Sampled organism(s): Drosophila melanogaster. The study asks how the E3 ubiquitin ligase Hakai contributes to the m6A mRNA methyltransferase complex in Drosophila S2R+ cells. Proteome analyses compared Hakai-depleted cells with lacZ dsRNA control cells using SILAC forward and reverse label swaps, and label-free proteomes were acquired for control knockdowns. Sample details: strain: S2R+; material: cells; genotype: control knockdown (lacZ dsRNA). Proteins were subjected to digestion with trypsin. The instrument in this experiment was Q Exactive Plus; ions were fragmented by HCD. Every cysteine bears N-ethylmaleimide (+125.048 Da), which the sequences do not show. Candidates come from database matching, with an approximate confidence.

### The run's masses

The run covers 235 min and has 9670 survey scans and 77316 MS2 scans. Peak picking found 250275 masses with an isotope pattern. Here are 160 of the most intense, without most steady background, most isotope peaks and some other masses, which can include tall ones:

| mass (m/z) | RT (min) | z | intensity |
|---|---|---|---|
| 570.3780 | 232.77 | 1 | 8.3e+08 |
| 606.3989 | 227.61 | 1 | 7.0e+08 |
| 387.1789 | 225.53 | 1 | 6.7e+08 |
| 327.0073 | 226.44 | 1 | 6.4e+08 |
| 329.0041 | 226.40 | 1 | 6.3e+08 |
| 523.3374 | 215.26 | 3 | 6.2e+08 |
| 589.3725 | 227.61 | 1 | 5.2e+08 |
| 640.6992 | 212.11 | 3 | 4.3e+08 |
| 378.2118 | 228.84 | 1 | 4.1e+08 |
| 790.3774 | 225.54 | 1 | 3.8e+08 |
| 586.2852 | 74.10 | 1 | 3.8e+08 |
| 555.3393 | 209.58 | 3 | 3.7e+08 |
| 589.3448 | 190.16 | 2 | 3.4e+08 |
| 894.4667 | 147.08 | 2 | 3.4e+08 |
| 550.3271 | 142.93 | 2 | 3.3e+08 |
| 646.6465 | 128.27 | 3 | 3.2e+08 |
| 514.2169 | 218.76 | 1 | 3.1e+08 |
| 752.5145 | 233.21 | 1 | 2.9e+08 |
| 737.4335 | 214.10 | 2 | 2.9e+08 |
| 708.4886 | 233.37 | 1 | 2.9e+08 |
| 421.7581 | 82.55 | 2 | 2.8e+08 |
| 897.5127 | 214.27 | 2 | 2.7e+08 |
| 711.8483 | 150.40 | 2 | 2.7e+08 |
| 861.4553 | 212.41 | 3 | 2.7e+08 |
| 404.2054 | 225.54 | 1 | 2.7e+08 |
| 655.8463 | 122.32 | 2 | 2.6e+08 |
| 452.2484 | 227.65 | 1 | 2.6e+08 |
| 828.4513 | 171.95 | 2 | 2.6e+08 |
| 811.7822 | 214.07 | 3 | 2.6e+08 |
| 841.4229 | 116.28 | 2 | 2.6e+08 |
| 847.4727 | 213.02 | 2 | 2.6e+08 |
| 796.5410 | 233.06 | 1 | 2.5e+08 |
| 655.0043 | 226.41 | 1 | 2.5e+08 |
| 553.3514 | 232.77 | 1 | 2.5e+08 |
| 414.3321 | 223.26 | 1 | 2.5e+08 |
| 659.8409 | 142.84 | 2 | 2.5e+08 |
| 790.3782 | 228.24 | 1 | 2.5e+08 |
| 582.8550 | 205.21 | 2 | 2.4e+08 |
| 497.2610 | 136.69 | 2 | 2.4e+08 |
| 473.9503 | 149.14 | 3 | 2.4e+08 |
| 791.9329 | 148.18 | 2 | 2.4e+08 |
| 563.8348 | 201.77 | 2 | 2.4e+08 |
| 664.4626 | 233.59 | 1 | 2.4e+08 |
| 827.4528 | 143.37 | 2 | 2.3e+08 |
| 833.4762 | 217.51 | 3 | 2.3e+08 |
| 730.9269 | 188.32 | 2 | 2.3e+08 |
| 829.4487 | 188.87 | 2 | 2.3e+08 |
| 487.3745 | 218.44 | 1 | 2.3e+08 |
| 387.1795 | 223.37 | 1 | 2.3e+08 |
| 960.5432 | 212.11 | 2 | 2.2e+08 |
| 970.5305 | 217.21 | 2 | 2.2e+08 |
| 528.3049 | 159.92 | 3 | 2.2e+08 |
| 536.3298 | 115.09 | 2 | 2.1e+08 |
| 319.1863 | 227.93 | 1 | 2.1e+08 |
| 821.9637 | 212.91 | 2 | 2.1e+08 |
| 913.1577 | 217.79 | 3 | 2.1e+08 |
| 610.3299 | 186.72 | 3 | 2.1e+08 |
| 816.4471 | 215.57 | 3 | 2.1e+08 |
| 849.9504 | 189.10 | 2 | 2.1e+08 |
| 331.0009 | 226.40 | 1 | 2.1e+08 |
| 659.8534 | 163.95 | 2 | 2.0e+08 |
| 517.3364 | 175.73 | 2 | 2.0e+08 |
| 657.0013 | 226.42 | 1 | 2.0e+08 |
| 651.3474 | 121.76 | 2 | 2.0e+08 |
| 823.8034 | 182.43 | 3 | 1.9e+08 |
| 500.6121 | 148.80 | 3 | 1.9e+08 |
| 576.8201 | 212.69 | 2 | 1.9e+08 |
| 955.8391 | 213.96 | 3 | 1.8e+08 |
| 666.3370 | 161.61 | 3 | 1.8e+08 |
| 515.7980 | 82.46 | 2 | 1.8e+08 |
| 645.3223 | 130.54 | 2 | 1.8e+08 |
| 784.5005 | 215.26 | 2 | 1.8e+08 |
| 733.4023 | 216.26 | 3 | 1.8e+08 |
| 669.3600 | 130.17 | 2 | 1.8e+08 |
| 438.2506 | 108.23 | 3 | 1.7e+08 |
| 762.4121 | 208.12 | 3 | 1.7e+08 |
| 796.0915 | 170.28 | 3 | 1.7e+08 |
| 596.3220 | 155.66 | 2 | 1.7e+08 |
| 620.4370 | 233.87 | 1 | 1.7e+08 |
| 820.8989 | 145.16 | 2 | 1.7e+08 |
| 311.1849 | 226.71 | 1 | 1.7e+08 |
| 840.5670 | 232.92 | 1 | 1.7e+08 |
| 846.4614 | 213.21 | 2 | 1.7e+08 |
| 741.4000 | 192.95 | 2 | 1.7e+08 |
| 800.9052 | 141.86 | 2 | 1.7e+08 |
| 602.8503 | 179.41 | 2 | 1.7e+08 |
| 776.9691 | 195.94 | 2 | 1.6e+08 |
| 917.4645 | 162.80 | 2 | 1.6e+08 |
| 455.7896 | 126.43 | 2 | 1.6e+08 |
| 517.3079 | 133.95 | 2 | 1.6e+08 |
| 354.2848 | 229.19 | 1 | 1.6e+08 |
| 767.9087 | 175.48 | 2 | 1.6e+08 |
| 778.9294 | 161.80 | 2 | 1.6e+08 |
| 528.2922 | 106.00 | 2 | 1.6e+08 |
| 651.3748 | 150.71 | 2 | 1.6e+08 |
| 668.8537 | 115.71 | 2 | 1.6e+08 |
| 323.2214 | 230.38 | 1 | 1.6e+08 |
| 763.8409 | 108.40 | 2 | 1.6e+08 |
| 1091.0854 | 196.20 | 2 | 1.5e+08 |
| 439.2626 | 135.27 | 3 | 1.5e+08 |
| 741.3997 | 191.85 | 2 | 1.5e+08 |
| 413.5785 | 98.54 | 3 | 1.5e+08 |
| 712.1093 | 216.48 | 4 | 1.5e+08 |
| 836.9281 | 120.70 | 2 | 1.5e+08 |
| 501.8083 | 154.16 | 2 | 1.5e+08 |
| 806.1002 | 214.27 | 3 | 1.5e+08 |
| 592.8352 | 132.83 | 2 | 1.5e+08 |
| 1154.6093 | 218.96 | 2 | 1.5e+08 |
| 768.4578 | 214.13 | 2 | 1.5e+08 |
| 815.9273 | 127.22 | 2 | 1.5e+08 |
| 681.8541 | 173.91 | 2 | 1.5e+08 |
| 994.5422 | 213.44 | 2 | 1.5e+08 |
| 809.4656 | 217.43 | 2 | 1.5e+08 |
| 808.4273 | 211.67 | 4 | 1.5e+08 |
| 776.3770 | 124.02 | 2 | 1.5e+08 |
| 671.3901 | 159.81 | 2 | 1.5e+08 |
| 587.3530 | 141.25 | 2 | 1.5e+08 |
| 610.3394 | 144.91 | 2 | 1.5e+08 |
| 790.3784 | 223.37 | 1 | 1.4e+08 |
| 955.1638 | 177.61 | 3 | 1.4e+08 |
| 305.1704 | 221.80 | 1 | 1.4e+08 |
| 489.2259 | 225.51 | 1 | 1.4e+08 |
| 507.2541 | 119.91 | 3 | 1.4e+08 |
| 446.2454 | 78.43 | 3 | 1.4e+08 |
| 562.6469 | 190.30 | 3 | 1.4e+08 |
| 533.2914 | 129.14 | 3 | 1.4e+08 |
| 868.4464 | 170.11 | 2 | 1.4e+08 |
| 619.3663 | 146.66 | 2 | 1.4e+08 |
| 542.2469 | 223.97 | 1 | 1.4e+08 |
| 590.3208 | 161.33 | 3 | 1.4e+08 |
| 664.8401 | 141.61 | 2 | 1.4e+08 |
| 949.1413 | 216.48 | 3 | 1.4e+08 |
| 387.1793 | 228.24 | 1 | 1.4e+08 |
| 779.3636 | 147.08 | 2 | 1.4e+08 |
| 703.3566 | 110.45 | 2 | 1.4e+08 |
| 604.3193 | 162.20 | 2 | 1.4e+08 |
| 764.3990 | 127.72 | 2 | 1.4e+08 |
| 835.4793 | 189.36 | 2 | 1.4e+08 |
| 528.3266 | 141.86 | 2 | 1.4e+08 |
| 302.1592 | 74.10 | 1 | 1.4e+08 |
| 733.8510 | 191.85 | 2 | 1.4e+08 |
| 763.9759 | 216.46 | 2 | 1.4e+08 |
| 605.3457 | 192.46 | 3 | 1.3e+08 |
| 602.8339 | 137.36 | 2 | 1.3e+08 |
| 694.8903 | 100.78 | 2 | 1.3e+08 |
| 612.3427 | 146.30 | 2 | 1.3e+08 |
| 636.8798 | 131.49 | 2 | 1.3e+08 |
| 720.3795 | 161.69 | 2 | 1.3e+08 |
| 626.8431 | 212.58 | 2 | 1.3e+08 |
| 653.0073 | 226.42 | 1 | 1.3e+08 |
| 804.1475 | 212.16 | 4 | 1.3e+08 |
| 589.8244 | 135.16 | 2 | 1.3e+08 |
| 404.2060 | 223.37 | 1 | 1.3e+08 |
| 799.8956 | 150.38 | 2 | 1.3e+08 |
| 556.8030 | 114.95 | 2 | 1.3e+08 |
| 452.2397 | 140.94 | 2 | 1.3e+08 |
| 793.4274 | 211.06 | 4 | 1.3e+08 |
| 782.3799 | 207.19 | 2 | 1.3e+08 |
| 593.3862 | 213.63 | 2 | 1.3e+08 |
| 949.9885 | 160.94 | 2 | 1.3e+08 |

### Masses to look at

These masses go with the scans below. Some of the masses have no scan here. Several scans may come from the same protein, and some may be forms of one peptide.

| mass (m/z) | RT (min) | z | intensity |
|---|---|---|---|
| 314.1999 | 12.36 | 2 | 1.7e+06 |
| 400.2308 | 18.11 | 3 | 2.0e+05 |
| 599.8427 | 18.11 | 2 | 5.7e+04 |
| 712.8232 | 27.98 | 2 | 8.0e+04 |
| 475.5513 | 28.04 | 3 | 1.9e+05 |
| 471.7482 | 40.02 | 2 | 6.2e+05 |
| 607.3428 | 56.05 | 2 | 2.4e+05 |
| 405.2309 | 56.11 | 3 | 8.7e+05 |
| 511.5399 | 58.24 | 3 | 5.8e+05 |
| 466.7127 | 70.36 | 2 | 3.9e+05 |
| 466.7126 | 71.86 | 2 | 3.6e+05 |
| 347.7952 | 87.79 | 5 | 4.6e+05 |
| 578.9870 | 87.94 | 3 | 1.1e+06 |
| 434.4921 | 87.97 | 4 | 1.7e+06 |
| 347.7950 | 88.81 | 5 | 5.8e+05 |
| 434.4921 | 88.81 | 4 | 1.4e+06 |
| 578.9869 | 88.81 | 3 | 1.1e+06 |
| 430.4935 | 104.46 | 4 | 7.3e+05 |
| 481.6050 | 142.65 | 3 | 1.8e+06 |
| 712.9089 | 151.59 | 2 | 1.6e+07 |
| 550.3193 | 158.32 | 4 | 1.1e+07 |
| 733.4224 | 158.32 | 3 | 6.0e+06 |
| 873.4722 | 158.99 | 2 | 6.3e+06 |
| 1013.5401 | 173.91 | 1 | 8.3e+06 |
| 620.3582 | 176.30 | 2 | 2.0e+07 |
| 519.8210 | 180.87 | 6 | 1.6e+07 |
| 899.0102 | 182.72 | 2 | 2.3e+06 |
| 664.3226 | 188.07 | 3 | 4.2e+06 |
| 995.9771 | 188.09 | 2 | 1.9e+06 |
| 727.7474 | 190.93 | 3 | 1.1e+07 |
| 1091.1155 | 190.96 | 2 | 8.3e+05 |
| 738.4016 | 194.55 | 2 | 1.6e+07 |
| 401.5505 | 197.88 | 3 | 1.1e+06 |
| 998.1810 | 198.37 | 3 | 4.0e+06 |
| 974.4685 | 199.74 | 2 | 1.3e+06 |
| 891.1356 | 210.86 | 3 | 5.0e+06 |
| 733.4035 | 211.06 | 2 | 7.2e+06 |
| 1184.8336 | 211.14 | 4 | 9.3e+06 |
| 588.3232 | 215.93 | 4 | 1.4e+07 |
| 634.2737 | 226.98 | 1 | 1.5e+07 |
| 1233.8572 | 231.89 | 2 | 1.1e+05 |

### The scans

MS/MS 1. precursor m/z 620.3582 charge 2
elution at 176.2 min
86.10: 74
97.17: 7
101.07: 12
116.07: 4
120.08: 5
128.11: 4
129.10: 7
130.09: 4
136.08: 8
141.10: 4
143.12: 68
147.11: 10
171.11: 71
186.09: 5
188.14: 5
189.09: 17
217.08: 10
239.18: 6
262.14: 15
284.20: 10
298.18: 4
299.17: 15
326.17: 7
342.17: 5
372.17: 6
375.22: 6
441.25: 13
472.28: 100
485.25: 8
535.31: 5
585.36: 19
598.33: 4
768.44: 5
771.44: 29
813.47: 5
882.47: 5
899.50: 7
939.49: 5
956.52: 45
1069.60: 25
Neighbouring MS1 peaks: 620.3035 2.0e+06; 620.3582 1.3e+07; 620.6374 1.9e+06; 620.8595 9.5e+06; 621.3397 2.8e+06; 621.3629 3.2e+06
Top hit: AVLGQWLPIDK [secure, 99%]
Source protein: Ribosome assembly protein 1 (CG10162, Q9VV61)
Assigned peaks: 472.28 = y4, 86.10 = imm. L/I, 171.11 = b2, 143.12 = a2, 956.52 = y8, 771.44 = y6, 1069.60 = y9, 585.36 = y5, 262.14 = y2, 299.17 = internal-LGQ, 441.25 = y7-H2O^2, 101.07 = imm. Q, 284.20 = b3, 147.11 = y1, 485.25 = internal-LGQW, 899.50 = y7, 326.17 = internal-PID, 129.10 = y1-H2O, 372.17 = internal-GQW, 375.22 = y3, 186.09 = internal-GQ, 939.49 = y8-NH3, 882.47 = y7-NH3, 768.44 = b7, 535.31 = y9^2, 130.09 = y1-NH3

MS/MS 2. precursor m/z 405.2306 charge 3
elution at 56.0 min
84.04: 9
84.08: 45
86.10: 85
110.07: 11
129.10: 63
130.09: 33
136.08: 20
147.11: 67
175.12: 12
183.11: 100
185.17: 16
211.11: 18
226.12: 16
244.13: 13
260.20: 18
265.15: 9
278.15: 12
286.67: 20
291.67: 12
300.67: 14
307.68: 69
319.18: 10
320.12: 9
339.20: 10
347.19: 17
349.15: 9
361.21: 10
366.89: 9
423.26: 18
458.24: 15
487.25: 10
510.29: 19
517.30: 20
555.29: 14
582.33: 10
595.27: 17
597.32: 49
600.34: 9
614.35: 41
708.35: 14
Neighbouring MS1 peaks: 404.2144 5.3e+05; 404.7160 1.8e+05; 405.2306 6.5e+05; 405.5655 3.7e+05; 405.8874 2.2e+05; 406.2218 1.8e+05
Top hit: DKDKLPGIAEK [secure, 99%]
Source protein: Ribosome assembly protein 1 (CG10162, Q9VV61)
Assigned peaks: 86.10 = imm. L/I, 307.68 = y6^2, 147.11 = y1, 129.10 = y1-H2O, 597.32 = y6-NH3, 84.08 = imm. K-NH3, 614.35 = y6, 130.09 = y1-NH3, 517.30 = y5, 347.19 = y3, 226.12 = b2-H2O, 300.67 = b5^2, 244.13 = b2, 291.67 = b5-H2O^2, 339.20 = internal-PGIA, 582.33 = b5-H2O, 487.25 = b4, 84.04 = imm. E-H2O, 600.34 = b5, 366.89 = y10^3

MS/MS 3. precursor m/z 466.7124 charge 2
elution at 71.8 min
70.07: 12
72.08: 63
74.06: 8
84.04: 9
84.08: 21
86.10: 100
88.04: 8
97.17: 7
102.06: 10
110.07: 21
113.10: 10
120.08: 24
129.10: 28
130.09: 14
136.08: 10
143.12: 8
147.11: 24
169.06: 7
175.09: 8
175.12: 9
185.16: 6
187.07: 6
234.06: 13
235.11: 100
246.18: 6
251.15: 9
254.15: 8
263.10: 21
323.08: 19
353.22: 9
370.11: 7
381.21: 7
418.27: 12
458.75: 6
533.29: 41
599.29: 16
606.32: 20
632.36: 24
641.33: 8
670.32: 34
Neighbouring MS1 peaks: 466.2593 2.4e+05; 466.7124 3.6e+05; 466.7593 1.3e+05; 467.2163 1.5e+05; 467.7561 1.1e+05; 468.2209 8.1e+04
Top hit: DFAAM[+15.9949]YAK [secure, 99%]
Source protein: Ribosome assembly protein 1 (CG10162, Q9VV61)
Assigned peaks: 235.11 = a2, 670.32 = y6, 129.10 = y1-H2O, 120.08 = imm. F, 147.11 = y1, 84.08 = imm. K-NH3, 263.10 = b2, 606.32 = y6-CH4SO, 599.29 = y5, 130.09 = y1-NH3, 136.08 = imm. Y, 88.04 = a1, 381.21 = y3

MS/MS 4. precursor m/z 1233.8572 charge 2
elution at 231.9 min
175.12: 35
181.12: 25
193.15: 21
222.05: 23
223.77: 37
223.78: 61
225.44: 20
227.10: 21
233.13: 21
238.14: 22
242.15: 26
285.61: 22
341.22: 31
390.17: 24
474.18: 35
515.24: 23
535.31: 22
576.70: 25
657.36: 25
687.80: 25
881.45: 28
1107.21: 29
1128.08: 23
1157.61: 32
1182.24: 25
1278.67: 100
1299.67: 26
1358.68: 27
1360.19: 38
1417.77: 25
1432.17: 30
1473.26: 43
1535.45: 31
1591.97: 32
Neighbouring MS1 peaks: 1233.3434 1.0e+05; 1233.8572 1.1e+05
Top hit: unidentified

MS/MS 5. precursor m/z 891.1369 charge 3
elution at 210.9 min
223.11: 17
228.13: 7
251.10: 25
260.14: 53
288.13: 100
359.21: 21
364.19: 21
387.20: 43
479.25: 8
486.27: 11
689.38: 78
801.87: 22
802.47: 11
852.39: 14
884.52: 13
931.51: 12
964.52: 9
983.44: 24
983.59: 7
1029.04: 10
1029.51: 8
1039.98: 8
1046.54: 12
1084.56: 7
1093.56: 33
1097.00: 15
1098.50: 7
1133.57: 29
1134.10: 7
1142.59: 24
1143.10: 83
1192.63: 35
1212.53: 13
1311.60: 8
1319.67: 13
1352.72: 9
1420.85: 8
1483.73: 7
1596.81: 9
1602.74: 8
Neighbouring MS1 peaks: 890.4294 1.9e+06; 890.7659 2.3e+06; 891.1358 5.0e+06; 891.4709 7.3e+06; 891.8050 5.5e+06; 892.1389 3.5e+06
Top hit: no reliable match

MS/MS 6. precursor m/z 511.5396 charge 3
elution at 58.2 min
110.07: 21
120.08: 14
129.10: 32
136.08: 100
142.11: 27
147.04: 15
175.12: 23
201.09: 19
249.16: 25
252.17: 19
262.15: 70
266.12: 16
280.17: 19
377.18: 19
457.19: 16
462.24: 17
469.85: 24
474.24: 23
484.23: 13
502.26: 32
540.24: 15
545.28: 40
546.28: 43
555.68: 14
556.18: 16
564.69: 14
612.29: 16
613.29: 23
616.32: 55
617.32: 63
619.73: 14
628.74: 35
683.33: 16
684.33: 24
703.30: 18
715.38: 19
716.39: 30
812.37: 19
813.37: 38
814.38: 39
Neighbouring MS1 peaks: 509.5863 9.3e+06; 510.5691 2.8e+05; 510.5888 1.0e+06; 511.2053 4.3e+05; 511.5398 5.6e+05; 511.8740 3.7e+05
Top hit: unassigned

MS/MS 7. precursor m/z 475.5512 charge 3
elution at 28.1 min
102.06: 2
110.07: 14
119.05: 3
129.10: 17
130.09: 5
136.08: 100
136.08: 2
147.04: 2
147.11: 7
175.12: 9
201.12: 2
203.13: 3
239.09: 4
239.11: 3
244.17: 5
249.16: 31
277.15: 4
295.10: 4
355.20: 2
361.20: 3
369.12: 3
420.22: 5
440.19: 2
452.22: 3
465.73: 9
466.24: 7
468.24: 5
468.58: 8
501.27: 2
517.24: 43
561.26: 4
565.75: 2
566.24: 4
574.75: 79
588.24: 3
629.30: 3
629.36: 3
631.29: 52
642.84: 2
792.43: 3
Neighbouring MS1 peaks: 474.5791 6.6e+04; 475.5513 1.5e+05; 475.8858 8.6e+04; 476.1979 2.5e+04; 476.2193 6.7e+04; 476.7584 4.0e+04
Top hit: YLDNRSDEQER [secure, 99%]
Source protein: Ribosome assembly protein 1 (CG10162, Q9VV61)
Assigned peaks: 136.08 = imm. Y, 574.75 = y9^2, 631.29 = y10^2, 517.24 = y8^2, 249.16 = a2, 175.12 = y1, 566.24 = y9-NH3^2, 561.26 = y4, 277.15 = b2, 565.75 = y9-H2O^2, 102.06 = imm. E

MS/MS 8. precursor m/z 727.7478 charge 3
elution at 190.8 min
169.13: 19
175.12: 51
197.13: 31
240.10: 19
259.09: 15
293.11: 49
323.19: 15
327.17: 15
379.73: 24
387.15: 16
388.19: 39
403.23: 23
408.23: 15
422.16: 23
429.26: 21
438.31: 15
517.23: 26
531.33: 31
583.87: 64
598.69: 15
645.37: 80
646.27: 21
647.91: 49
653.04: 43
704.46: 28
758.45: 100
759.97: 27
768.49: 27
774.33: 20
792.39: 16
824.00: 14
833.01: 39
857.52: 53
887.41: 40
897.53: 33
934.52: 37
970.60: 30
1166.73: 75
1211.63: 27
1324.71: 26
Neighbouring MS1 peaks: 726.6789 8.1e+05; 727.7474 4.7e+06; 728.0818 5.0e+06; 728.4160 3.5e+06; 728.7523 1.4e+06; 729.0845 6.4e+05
Top hit: [-17.0265]-QIYEEQLKPVLVLNKLDR [secure, 99%]
Source protein: Ribosome assembly protein 1 (CG10162, Q9VV61)
Assigned peaks: 758.45 = y6, 645.37 = y5, 1166.73 = y10, 583.87 = y10^2, 857.52 = y7, 175.12 = y1, 293.11 = internal-YE, 647.91 = y11^2, 653.04 = y16^3, 887.41 = b7, 388.19 = b3, 833.01 = y14^2, 897.53 = y15^2, 531.33 = y4, 197.13 = a2, 970.60 = y8, 704.46 = y12^2, 759.97 = y13-NH3^2, 768.49 = y13^2, 1211.63 = b10, 517.23 = b4, 1324.71 = b11, 379.73 = y6^2, 403.23 = y3, 422.16 = internal-YEE, 646.27 = b5, 429.26 = y7^2, 774.33 = b6, 387.15 = internal-EEQ, 259.09 = internal-EE, 323.19 = y5^2, 598.69 = y15^3, 438.31 = internal-LKPV, 824.00 = y14-H2O^2

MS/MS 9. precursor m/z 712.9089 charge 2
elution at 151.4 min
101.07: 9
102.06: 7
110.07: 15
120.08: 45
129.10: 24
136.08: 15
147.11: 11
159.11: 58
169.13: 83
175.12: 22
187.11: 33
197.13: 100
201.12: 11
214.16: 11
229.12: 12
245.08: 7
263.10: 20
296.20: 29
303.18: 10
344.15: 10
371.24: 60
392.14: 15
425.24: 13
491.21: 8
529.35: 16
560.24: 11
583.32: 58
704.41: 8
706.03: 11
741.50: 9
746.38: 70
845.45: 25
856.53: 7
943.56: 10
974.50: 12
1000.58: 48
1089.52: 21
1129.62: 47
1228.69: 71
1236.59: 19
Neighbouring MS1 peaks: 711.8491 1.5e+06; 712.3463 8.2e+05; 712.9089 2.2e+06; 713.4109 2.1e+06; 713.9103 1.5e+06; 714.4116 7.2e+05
Top hit: PVVEGSDLVLLQR [secure, 99%]
Source protein: Ribosome assembly protein 1 (CG10162, Q9VV61)
Assigned peaks: 197.13 = b2, 169.13 = a2, 1228.69 = y11, 1000.58 = y9, 1129.62 = y10, 296.20 = b3, 175.12 = y1, 529.35 = y4, 425.24 = b4, 229.12 = internal-VE, 201.12 = internal-VE-CO, 943.56 = y8, 303.18 = y2, 101.07 = imm. Q, 741.50 = y6, 856.53 = y7, 102.06 = imm. E
Looks chimeric with: SVFDEVYPDPVR [z=2] - 187.11 = b2, 371.24 = y3, 583.32 = y5, 746.38 = y6, 845.45 = y7, 974.50 = y8, 1089.52 = y9, 1236.59 = y10

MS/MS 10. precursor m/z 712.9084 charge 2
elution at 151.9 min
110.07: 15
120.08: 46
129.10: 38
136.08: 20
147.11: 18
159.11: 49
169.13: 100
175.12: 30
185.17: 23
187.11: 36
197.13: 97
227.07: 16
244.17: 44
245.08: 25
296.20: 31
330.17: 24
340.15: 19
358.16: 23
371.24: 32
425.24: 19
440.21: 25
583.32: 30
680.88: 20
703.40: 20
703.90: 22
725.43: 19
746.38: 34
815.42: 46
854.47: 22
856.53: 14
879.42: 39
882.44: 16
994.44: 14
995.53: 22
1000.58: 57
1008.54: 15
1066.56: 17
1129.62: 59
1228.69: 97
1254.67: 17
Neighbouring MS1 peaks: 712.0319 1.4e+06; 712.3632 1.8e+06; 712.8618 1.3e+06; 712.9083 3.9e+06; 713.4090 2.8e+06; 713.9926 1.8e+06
The same precursor as scan 9 and at about the same time. Recurring here: scan 9's b2, b3, b4, y1, y7, y9, y10 and y11.
Top hit: PVVEGSDLVLLQR [probable, 90%]
Source protein: Ribosome assembly protein 1 (CG10162, Q9VV61)
Assigned peaks: 169.13 = a2, 197.13 = b2, 1228.69 = y11, 1129.62 = y10, 1000.58 = y9, 296.20 = b3, 175.12 = y1, 703.90 = precursor-H2O^2, 425.24 = b4, 856.53 = y7

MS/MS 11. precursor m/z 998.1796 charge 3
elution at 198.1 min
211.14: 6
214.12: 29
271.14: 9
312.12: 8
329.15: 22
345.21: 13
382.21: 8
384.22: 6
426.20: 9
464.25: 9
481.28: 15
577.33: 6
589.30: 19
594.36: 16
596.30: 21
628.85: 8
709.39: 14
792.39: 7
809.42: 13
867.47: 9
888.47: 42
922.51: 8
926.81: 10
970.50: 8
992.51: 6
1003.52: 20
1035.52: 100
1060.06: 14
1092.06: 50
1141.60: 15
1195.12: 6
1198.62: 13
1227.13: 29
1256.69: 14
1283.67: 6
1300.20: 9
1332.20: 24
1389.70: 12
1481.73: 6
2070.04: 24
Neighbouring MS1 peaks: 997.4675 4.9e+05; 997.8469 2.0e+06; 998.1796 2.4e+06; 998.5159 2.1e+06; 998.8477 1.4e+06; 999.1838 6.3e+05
Top hit: not identified

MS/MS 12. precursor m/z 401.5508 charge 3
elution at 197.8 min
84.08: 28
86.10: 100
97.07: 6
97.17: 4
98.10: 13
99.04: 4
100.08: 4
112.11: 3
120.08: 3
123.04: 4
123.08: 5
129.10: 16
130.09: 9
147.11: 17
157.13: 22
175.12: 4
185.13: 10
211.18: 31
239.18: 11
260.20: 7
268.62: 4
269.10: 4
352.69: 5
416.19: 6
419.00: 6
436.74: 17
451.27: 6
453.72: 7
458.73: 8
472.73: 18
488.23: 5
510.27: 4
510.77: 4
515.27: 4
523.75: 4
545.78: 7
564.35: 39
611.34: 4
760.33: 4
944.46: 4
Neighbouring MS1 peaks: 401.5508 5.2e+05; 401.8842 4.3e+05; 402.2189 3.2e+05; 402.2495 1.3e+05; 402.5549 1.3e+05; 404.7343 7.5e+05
Top hit: unassigned

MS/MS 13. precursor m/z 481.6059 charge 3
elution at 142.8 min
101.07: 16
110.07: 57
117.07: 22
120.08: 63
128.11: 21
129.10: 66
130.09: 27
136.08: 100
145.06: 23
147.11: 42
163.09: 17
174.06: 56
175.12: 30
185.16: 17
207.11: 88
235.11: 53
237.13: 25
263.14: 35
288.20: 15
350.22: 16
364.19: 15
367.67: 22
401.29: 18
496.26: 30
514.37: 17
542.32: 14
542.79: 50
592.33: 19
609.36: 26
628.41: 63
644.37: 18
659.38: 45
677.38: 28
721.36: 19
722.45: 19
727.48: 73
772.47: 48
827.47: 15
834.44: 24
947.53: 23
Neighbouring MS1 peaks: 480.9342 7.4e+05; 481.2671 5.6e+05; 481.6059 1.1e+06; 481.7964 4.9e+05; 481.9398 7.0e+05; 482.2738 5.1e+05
Top hit: GKFYPQLSYLVK [probable, 90%]
Source protein: Amun, isoform A (Amun, Q9VYV4)
Assigned peaks: 136.08 = imm. Y, 129.10 = y1-H2O, 120.08 = imm. F, 147.11 = y1, 496.26 = b4, 130.09 = y1-NH3, 609.36 = y5, 722.45 = y6, 721.36 = b6, 592.33 = y5-NH3, 101.07 = imm. Q, 364.19 = internal-LSY
Looks chimeric with: AYVNLLLR [z=2] - 175.12 = y1, 235.11 = b2, 288.20 = y2, 401.29 = y3, 514.37 = y4, 628.41 = y5, 727.48 = y6

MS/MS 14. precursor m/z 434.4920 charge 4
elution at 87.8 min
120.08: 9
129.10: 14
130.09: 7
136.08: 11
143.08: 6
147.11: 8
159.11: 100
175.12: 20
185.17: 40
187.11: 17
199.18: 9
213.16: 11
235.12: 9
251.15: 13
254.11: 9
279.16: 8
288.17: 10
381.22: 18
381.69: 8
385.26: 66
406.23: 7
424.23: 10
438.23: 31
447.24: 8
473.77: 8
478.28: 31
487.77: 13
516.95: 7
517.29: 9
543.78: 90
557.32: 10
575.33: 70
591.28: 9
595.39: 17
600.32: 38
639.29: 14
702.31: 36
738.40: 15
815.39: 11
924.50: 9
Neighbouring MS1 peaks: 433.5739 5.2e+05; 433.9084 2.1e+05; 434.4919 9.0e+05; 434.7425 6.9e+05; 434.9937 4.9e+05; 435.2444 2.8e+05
Top hit: SVLHM[+15.9949]VIQHVPPPHK [probable, 90%]
Source protein: Ribosome assembly protein 1 (CG10162, Q9VV61)
Assigned peaks: 159.11 = a2, 575.33 = y5, 478.28 = y4, 381.22 = y3, 187.11 = b2, 129.10 = y1-H2O, 288.17 = y5^2, 517.29 = y13^3 iso1, 924.50 = b8, 147.11 = y1, 406.23 = y7^2, 130.09 = y1-NH3, 516.95 = y13^3

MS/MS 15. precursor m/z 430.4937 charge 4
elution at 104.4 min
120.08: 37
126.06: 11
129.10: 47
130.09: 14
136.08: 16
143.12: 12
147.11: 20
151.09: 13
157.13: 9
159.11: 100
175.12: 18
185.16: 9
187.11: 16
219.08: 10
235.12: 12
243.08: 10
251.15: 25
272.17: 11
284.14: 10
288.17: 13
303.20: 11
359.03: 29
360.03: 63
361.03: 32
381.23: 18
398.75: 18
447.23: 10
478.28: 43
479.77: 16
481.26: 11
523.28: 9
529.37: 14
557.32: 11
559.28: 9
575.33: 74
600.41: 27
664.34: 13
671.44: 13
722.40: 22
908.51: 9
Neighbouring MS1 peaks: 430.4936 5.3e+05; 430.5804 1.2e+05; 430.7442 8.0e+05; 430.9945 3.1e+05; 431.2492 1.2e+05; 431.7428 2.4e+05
Relative to scan 14, the neutral mass is about 15.99 Da lighter. The peaks in common include that scan's b2, y1, y3, y4, y5 and y5^2. Shifted by that mass: that scan's b8 to 908.51.
Top hit: SVLHMVIQHVPPPHK [secure, 99%]
Source protein: Ribosome assembly protein 1 (CG10162, Q9VV61)
Assigned peaks: 159.11 = a2, 575.33 = y5, 129.10 = y1-H2O, 478.28 = y4, 147.11 = y1, 381.23 = y3, 187.11 = b2, 130.09 = y1-NH3, 288.17 = y5^2, 481.26 = internal-VLHM, 523.28 = b9^2, 908.51 = b8

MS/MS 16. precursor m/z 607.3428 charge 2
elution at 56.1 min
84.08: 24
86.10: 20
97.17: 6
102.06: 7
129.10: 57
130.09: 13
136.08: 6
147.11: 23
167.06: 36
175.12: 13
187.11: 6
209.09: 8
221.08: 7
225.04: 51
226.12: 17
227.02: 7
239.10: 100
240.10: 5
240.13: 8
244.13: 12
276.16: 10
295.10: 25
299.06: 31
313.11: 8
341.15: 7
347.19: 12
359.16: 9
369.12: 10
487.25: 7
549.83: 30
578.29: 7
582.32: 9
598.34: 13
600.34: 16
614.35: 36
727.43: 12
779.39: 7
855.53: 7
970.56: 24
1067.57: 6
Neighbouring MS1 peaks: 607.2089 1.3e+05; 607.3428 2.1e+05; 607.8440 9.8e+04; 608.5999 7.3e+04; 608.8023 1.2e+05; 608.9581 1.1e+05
Same neutral mass as scan 2, at another charge and at about the same time. Shared peaks include that scan's b2, b4, b5, y1, y3 and y6.
Top hit: DKDKLPGIAEK [secure, 99%]
Source protein: Ribosome assembly protein 1 (CG10162, Q9VV61)
Assigned peaks: 129.10 = y1-H2O, 614.35 = y6, 549.83 = y10^2, 970.56 = y9, 84.08 = imm. K-NH3, 147.11 = y1, 86.10 = imm. L/I, 226.12 = b2-H2O, 600.34 = b5, 598.34 = precursor-H2O^2, 130.09 = y1-NH3, 244.13 = b2, 727.43 = y7, 347.19 = y3, 276.16 = y2, 582.32 = b5-H2O, 359.16 = b3, 102.06 = imm. E, 855.53 = y8, 487.25 = b4, 341.15 = b3-H2O, 1067.57 = b10

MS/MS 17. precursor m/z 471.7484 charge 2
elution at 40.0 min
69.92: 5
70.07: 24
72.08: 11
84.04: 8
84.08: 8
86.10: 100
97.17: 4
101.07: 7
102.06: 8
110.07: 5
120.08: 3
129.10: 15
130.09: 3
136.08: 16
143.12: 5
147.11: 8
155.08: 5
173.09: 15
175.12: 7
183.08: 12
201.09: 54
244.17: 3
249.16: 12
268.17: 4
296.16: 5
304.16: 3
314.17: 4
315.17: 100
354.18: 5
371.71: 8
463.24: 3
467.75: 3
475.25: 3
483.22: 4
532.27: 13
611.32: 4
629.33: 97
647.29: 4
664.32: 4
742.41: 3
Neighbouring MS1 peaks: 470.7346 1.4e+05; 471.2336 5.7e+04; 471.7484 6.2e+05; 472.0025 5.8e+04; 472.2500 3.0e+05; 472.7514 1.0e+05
Top hit: EALPGAQEK [secure, 99%]
Source protein: Ribosome assembly protein 1 (CG10162, Q9VV61)
Assigned peaks: 315.17 = y6^2, 86.10 = imm. L/I, 629.33 = y6, 201.09 = b2, 70.07 = imm. P, 129.10 = y1-H2O, 173.09 = a2, 532.27 = y5, 183.08 = b2-H2O, 102.06 = a1, 84.04 = imm. E-H2O, 84.08 = imm. K-NH3, 371.71 = y7^2, 147.11 = y1, 101.07 = imm. Q, 155.08 = internal-PG, 354.18 = internal-PGAQ, 296.16 = b3-H2O, 483.22 = internal-PGAQE, 611.32 = y6-H2O, 268.17 = internal-LPG, 314.17 = b3, 742.41 = y7, 475.25 = y4, 130.09 = y1-NH3

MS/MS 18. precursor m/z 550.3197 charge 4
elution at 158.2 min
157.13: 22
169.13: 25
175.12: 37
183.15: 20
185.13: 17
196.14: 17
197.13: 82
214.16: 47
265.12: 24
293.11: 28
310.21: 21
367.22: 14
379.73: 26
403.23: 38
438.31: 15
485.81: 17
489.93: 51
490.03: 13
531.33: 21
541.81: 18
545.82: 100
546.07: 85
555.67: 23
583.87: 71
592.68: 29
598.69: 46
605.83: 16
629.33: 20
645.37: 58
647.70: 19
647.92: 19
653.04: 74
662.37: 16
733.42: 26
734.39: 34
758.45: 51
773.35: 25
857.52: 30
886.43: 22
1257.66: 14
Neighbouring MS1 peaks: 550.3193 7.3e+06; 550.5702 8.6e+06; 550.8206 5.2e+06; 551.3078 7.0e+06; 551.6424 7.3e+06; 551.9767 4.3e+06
Relative to scan 8, the neutral mass is about 17.03 Da heavier. Recurring here: that scan's y5, y6, y6^2, y7, y10^2, y11^2, y15^3 and y16^3.
Top hit: QIYEEQLKPVLVLNKLDR [secure, 99%]
Source protein: Ribosome assembly protein 1 (CG10162, Q9VV61)
Assigned peaks: 545.82 = precursor-H2O^4, 546.07 = precursor-NH3^4, 197.13 = internal-PV, 653.04 = y16^3, 583.87 = y10^2, 645.37 = y5, 758.45 = y6, 214.16 = a2, 598.69 = y15^3, 403.23 = y3, 175.12 = y1, 857.52 = y7, 293.11 = internal-YE, 379.73 = y6^2, 733.42 = precursor^3, 773.35 = b6-H2O, 169.13 = internal-PV-CO, 265.12 = internal-YE-CO, 555.67 = y14^3, 886.43 = b7-H2O, 531.33 = y4, 310.21 = internal-PVL, 647.92 = y11^2, 485.81 = y8^2, 605.83 = b10-H2O^2, 662.37 = b11-H2O^2, 438.31 = internal-LKPV, 490.03 = y16^4

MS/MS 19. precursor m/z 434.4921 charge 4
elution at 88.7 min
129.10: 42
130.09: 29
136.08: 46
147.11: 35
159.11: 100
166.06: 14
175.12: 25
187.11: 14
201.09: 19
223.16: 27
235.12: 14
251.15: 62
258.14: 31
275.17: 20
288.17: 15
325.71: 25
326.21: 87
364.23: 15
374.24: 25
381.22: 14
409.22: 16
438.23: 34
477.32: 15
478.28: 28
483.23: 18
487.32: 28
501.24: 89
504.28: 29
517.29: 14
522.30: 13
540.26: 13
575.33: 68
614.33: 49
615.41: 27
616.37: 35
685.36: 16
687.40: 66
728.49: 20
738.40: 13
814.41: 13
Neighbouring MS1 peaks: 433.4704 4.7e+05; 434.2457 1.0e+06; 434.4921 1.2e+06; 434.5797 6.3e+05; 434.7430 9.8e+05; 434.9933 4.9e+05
Same precursor as scan 14. The peaks in common include scan 14's b2, y1, y3, y4, y5 and y5^2.
Top hit: SVLHM[+15.9949]VIQHVPPPHK [probable, 90%]
Source protein: Ribosome assembly protein 1 (CG10162, Q9VV61)
Assigned peaks: 159.11 = a2, 575.33 = y5, 129.10 = y1-H2O, 147.11 = y1, 130.09 = y1-NH3, 478.28 = y4, 288.17 = y5^2, 381.22 = y3, 187.11 = b2
Looks chimeric with: NRETIAELVQK [z=3] - 275.17 = y2, 374.24 = y3, 487.32 = y4, 501.24 = b4, 614.33 = b5, 616.37 = y5, 685.36 = b6, 687.40 = y6, 814.41 = b7

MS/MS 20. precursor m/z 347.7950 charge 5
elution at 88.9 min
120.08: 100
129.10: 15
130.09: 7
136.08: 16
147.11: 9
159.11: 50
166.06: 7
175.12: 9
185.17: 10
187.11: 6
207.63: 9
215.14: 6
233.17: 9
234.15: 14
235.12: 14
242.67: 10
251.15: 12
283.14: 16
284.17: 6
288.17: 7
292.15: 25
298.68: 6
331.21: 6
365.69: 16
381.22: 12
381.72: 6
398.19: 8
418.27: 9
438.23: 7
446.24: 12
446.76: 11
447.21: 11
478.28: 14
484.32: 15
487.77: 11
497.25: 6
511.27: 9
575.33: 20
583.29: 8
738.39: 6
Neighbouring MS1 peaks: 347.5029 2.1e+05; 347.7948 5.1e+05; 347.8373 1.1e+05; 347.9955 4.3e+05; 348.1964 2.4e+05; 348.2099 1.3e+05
The same neutral mass as scan 14, at another charge. Recurring here: that scan's b2, y1, y3, y4, y5 and y5^2.
Top hit: SVLHM[+15.9949]VIQHVPPPHK [probable, 90%]
Source protein: Ribosome assembly protein 1 (CG10162, Q9VV61)
Assigned peaks: 159.11 = a2, 575.33 = y5, 129.10 = y1-H2O, 478.28 = y4, 381.22 = y3, 147.11 = y1, 398.19 = internal-LHM[+15.9949], 130.09 = y1-NH3, 288.17 = y5^2, 187.11 = b2, 497.25 = internal-VLHM[+15.9949], 284.17 = y2

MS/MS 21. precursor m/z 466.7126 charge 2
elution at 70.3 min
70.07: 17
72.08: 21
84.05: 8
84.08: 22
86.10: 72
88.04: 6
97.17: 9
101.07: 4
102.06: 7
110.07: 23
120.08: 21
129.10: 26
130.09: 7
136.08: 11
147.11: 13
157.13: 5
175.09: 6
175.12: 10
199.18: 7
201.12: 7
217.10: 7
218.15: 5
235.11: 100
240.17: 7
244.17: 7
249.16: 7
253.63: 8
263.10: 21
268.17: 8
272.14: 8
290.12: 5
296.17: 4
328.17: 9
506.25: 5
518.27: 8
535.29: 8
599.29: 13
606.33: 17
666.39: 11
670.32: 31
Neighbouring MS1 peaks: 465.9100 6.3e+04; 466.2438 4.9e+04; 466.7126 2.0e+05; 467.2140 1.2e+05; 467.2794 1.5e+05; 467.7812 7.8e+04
The same precursor as scan 3, but 2 min earlier. Shared peaks include scan 3's b2, y1, y5 and y6.
Top hit: DFAAM[+15.9949]YAK [secure, 99%]
Source protein: Ribosome assembly protein 1 (CG10162, Q9VV61)
Assigned peaks: 235.11 = a2, 670.32 = y6, 129.10 = y1-H2O, 84.08 = imm. K-NH3, 263.10 = b2, 120.08 = imm. F, 606.33 = y6-CH4SO, 599.29 = y5, 147.11 = y1, 136.08 = imm. Y, 535.29 = y5-CH4SO, 201.12 = y2-NH3, 130.09 = y1-NH3, 88.04 = a1, 218.15 = y2, 290.12 = internal-AAM[+15.9949]

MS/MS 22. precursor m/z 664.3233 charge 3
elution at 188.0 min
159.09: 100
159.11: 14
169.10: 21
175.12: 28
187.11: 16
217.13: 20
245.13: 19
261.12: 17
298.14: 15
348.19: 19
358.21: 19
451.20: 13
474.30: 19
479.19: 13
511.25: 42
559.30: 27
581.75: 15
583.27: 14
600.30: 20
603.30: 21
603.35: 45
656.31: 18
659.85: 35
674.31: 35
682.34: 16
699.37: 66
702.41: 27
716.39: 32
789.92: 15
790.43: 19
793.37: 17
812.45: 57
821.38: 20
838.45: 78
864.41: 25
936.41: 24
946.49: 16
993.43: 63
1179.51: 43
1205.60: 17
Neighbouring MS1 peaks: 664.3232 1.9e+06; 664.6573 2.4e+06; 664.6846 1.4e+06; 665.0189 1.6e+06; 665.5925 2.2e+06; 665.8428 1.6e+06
Top hit: KDLENVLWGDFYYNSK [secure, 99%]
Source protein: Ribosome assembly protein 1 (CG10162, Q9VV61)
Assigned peaks: 159.09 = imm. W, 699.37 = b6, 993.43 = y8, 812.45 = b7, 1179.51 = y9, 511.25 = y4, 674.31 = y5, 936.41 = y7, 821.38 = y6, 600.30 = b5, 348.19 = y3, 656.31 = y5-H2O, 682.34 = b6-NH3, 581.75 = y9-NH3^2, 583.27 = b5-NH3

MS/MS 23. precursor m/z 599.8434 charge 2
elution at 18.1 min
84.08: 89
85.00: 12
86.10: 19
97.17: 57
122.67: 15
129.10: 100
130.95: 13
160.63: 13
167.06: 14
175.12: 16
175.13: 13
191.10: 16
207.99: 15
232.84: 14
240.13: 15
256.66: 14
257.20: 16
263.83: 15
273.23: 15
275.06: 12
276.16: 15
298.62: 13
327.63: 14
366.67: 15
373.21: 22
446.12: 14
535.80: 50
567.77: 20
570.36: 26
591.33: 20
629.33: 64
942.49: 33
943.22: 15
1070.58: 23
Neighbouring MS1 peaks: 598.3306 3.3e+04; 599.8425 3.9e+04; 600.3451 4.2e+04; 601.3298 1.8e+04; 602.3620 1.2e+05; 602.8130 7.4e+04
Top hit: KKEALPGAQEK [probable, 90%]
Source protein: Ribosome assembly protein 1 (CG10162, Q9VV61)
Assigned peaks: 129.10 = y1-H2O, 84.08 = imm. K-NH3, 629.33 = y6, 535.80 = y10^2, 942.49 = y9, 570.36 = b5, 1070.58 = y10, 591.33 = precursor-NH3^2, 86.10 = imm. L/I, 257.20 = b2, 276.16 = y2

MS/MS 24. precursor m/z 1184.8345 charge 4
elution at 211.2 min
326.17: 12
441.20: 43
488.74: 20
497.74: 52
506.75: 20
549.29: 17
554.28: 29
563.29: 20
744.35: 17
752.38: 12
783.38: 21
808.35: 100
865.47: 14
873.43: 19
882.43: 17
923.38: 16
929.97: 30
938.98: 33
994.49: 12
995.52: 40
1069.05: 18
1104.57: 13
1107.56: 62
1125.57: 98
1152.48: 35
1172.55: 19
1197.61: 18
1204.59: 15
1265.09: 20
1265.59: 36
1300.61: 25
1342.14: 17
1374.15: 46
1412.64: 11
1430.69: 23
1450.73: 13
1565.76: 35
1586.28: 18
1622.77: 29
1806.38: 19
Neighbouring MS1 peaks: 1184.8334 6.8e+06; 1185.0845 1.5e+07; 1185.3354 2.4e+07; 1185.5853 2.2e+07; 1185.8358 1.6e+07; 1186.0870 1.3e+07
Top hit: no peptide assigned

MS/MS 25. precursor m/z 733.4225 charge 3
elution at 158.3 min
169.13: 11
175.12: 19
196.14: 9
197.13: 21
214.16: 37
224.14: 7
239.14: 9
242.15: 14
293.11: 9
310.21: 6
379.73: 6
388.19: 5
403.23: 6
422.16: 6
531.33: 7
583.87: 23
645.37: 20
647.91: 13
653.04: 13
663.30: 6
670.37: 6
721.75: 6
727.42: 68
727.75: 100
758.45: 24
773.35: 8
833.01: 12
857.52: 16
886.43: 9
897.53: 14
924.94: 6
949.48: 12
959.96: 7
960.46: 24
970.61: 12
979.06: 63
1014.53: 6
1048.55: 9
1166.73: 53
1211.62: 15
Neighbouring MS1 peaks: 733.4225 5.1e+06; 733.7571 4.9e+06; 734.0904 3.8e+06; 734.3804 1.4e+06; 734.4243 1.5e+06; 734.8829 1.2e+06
The same neutral mass as scan 18, in a different charge state and at about the same time. Recurring here: that scan's y4, y5, y6, y6^2, y7, y10^2, y11^2 and y16^3.
Top hit: QIYEEQLKPVLVLNKLDR [secure, 99%]
Source protein: Ribosome assembly protein 1 (CG10162, Q9VV61)
Assigned peaks: 727.75 = precursor-NH3^3, 727.42 = precursor-H2O^3, 979.06 = y16^2, 1166.73 = y10, 214.16 = a2, 758.45 = y6, 583.87 = y10^2, 197.13 = internal-PV, 645.37 = y5, 175.12 = y1, 857.52 = y7, 242.15 = b2, 897.53 = y15^2, 647.91 = y11^2, 653.04 = y16^3, 970.61 = y8, 833.01 = y14^2, 169.13 = internal-PV-CO, 886.43 = b7-H2O, 293.11 = internal-YE, 773.35 = b6-H2O, 531.33 = y4, 224.14 = b2-H2O, 379.73 = y6^2, 403.23 = y3, 663.30 = b5, 422.16 = internal-YEE, 310.21 = internal-PVL, 1014.53 = b8-H2O, 388.19 = b3-NH3

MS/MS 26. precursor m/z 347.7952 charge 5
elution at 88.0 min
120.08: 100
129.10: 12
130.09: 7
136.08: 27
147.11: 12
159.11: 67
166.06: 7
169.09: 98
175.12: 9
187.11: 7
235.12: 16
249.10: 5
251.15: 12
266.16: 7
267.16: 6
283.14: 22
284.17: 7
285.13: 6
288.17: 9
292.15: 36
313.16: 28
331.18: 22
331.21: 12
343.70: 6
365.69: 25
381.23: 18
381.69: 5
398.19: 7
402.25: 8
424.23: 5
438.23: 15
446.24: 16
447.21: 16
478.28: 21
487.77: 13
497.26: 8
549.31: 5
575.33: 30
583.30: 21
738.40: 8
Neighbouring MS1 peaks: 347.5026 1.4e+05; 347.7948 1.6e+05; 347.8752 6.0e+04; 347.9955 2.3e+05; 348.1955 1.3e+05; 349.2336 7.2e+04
The same neutral mass as scan 19, at another charge. Recurring here: that scan's b2, y1, y3, y4, y5 and y5^2.
Top hit: SVLHM[+15.9949]VIQHVPPPHK [probable, 90%]
Source protein: Ribosome assembly protein 1 (CG10162, Q9VV61)
Assigned peaks: 159.11 = a2, 575.33 = y5, 478.28 = y4, 381.23 = y3, 147.11 = y1, 129.10 = y1-H2O, 288.17 = y5^2, 497.26 = internal-VLHM[+15.9949], 187.11 = b2, 284.17 = y2, 398.19 = internal-LHM[+15.9949], 266.16 = y2-H2O, 130.09 = y1-NH3

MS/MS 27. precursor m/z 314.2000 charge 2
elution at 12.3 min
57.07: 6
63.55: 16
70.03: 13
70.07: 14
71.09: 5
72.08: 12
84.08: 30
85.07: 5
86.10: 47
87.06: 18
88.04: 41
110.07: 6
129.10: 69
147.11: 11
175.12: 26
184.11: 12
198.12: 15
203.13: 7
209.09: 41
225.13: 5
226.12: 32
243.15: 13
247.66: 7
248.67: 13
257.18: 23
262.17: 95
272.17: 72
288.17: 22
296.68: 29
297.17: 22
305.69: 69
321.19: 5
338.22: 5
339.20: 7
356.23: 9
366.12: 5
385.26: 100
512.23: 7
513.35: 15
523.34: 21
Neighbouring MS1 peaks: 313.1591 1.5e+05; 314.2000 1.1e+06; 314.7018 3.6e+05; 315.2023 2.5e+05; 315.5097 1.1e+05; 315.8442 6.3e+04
Top hit: unassigned

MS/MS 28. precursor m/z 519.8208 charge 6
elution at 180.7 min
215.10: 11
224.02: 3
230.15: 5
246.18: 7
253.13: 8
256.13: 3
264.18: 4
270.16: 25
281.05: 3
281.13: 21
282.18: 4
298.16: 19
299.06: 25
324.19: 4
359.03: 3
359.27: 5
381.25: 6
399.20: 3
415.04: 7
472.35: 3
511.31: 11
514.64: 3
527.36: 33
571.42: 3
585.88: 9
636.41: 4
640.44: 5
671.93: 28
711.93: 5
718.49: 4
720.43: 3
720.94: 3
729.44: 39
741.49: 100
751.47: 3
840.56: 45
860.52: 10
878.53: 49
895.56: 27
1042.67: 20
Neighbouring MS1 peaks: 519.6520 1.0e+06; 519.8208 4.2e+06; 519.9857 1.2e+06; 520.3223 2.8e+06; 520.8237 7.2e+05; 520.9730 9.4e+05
Top hit: unassigned

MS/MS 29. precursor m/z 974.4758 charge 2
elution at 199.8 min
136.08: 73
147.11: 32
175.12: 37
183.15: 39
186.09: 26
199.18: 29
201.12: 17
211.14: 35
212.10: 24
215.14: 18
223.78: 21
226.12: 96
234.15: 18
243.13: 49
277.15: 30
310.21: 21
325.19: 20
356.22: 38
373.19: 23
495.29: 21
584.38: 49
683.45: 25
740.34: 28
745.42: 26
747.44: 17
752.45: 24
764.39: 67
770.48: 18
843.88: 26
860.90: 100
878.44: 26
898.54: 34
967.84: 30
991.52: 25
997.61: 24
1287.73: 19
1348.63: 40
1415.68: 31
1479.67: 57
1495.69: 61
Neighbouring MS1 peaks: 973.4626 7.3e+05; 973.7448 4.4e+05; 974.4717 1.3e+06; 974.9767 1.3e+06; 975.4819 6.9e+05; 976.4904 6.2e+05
Top hit: QFEYCYQLYPQVLK picked at isotope +1 [uncertain, 50%]; or anything else [uncertain, 50%]
Source protein: Amun, isoform A (Amun, Q9VYV4), if the peptide is right
Assigned peaks: 136.08 = imm. Y, 584.38 = y5, 147.11 = y1, 747.44 = y6

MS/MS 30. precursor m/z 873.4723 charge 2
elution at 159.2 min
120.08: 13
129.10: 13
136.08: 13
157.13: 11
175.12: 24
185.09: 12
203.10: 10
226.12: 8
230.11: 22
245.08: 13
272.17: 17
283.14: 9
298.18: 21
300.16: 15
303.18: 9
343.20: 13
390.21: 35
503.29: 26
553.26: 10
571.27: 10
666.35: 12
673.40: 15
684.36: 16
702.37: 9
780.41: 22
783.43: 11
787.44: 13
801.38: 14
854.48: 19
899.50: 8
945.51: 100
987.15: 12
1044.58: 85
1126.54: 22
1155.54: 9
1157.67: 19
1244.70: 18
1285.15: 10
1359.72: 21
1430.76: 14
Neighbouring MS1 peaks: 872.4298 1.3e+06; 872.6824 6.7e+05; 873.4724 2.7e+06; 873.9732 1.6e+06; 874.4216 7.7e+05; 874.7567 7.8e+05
Top hit: TTLADSLVASNGIISQR [secure, 99%]
Source protein: Ribosome assembly protein 1 (CG10162, Q9VV61)
Assigned peaks: 945.51 = y9, 1044.58 = y10, 390.21 = y3, 503.29 = y4, 175.12 = y1, 298.18 = b3-H2O, 1359.72 = y13, 1157.67 = y11, 1244.70 = y12, 684.36 = b7-H2O, 673.40 = y6, 300.16 = internal-LAD, 1430.76 = y14, 787.44 = y7, 185.09 = b2-H2O, 783.43 = b8-H2O, 203.10 = b2, 571.27 = b6-H2O, 702.37 = b7, 303.18 = y2

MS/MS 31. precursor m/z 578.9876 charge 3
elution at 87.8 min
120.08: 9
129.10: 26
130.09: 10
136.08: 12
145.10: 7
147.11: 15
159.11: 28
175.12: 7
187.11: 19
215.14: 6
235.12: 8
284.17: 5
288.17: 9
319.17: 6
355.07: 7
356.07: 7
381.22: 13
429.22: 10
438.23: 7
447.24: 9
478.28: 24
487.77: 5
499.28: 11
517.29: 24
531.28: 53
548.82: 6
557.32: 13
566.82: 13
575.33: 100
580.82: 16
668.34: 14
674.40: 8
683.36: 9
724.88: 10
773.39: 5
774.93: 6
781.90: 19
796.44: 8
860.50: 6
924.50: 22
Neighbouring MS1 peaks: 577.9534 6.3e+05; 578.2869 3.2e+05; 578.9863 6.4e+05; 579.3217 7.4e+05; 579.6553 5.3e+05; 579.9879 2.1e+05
The same neutral mass as scan 26, in a different charge state and at about the same time. The peaks in common include that scan's b2, y1, y2, y3, y4, y5 and y5^2.
Top hit: SVLHM[+15.9949]VIQHVPPPHK [secure, 99%]
Source protein: Ribosome assembly protein 1 (CG10162, Q9VV61)
Assigned peaks: 575.33 = y5, 531.28 = b9^2, 159.11 = a2, 129.10 = y1-H2O, 478.28 = y4, 924.50 = b8, 187.11 = b2, 580.82 = b10^2, 147.11 = y1, 381.22 = y3, 429.22 = internal-PPPH, 130.09 = y1-NH3, 683.36 = b6, 288.17 = y5^2, 674.40 = y6, 796.44 = b7, 235.12 = internal-PH, 774.93 = y13^2, 860.50 = b8-CH4SO, 284.17 = y2

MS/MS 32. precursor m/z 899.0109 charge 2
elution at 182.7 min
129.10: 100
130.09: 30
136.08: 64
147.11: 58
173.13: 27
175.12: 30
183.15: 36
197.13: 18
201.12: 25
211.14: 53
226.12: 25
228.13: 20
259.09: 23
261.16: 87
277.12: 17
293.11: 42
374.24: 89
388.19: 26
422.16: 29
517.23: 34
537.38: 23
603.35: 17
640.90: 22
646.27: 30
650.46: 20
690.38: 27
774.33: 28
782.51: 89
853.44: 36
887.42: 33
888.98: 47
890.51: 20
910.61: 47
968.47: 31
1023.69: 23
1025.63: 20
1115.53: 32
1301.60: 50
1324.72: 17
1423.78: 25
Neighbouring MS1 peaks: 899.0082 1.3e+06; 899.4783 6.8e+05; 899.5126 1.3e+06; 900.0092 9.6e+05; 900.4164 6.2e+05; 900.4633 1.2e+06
Relative to scan 8, the neutral mass is about 384.21 Da lighter. The peaks in common include scan 8's b3, b4, b5, b6, b7 and b11. Moved by the same mass, divided by the ion's charge: that scan's y4 to 147.11 (y1 here), y5 to 261.16 (y2 here), y6 to 374.24 (y3 here), y10 to 782.51 (y7 here), y14^2 to 640.90 (y11^2 here).
Top hit: [-17.0265]-QIYEEQLKPVLVLNK [secure, 99%]
Source protein: Ribosome assembly protein 1 (CG10162, Q9VV61)
Assigned peaks: 129.10 = y1-H2O, 374.24 = y3, 782.51 = y7, 261.16 = y2, 136.08 = imm. Y, 147.11 = y1, 910.61 = y8, 293.11 = internal-YE, 517.23 = b4, 887.42 = b7, 130.09 = y1-NH3, 646.27 = b5, 422.16 = internal-YEE, 774.33 = b6, 388.19 = b3, 1423.78 = b12, 259.09 = internal-EE, 1023.69 = y9, 640.90 = y11^2, 890.51 = precursor-NH3^2, 228.13 = internal-LN, 197.13 = a2, 1324.72 = b11

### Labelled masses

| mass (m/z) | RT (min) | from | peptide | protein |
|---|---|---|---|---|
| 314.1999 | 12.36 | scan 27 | not assigned | - |
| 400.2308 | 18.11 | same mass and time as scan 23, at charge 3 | KKEALPGAQEK | Ribosome assembly protein 1 (Q9VV61) |
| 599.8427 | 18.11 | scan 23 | KKEALPGAQEK | Ribosome assembly protein 1 (Q9VV61) |
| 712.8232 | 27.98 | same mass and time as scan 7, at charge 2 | YLDNRSDEQER | Ribosome assembly protein 1 (Q9VV61) |
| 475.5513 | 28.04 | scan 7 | YLDNRSDEQER | Ribosome assembly protein 1 (Q9VV61) |
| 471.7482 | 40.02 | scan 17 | EALPGAQEK | Ribosome assembly protein 1 (Q9VV61) |
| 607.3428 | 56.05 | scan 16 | DKDKLPGIAEK | Ribosome assembly protein 1 (Q9VV61) |
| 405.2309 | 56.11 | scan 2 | DKDKLPGIAEK | Ribosome assembly protein 1 (Q9VV61) |
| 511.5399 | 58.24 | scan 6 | not assigned | - |
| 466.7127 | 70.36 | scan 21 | DFAAM[+15.9949]YAK | Ribosome assembly protein 1 (Q9VV61) |
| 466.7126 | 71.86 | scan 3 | DFAAM[+15.9949]YAK | Ribosome assembly protein 1 (Q9VV61) |
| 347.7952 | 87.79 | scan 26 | SVLHM[+15.9949]VIQHVPPPHK | Ribosome assembly protein 1 (Q9VV61) |
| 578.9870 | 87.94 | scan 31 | SVLHM[+15.9949]VIQHVPPPHK | Ribosome assembly protein 1 (Q9VV61) |
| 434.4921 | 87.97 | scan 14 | SVLHM[+15.9949]VIQHVPPPHK | Ribosome assembly protein 1 (Q9VV61) |
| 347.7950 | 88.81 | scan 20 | SVLHM[+15.9949]VIQHVPPPHK | Ribosome assembly protein 1 (Q9VV61) |
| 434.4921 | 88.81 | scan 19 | SVLHM[+15.9949]VIQHVPPPHK | Ribosome assembly protein 1 (Q9VV61) |
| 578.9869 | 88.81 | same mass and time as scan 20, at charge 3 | SVLHM[+15.9949]VIQHVPPPHK | Ribosome assembly protein 1 (Q9VV61) |
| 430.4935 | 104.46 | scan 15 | SVLHMVIQHVPPPHK | Ribosome assembly protein 1 (Q9VV61) |
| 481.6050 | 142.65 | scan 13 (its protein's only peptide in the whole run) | GKFYPQLSYLVK | Amun (rests on one peptide) |
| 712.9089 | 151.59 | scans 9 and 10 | PVVEGSDLVLLQR | Ribosome assembly protein 1 (Q9VV61) |
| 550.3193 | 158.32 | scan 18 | QIYEEQLKPVLVLNKLDR | Ribosome assembly protein 1 (Q9VV61) |
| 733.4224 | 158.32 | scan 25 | QIYEEQLKPVLVLNKLDR | Ribosome assembly protein 1 (Q9VV61) |
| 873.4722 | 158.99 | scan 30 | TTLADSLVASNGIISQR | Ribosome assembly protein 1 (Q9VV61) |
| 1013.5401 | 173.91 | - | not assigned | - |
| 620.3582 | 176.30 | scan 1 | AVLGQWLPIDK | Ribosome assembly protein 1 (Q9VV61) |
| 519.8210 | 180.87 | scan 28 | not assigned | - |
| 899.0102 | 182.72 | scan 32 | [-17.0265]-QIYEEQLKPVLVLNK | Ribosome assembly protein 1 (Q9VV61) |
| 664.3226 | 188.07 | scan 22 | KDLENVLWGDFYYNSK | Ribosome assembly protein 1 (Q9VV61) |
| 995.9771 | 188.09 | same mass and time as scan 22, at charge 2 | KDLENVLWGDFYYNSK | Ribosome assembly protein 1 (Q9VV61) |
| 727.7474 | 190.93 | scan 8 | [-17.0265]-QIYEEQLKPVLVLNKLDR | Ribosome assembly protein 1 (Q9VV61) |
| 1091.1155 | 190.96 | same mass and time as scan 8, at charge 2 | [-17.0265]-QIYEEQLKPVLVLNKLDR | Ribosome assembly protein 1 (Q9VV61) |
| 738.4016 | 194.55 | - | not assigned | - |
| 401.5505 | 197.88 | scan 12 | not assigned | - |
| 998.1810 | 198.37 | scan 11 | not assigned | - |
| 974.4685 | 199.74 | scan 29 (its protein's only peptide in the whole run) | QFEYCYQLYPQVLK picked at isotope +1 (uncertain) | Amun, if the peptide is right (rests on one peptide) |
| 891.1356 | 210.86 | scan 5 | not assigned | - |
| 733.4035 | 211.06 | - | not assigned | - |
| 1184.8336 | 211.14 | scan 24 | not assigned | - |
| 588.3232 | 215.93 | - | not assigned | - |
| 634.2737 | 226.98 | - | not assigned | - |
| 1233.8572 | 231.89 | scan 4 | not assigned | - |

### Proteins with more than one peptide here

- Scans 1, 2, 3, 7, 8, 9, 10, 14, 15, 16, 17, 18, 19, 20, 21, 22, 23, 25, 26, 30, 31 and 32: 12 peptides of Ribosome assembly protein 1 (CG10162, Q9VV61). These scans cover residues 2-14, 33-49, 56-66, 138-155, 238-245, 252-278, 304-314 and 335-360 of its 1033 residues.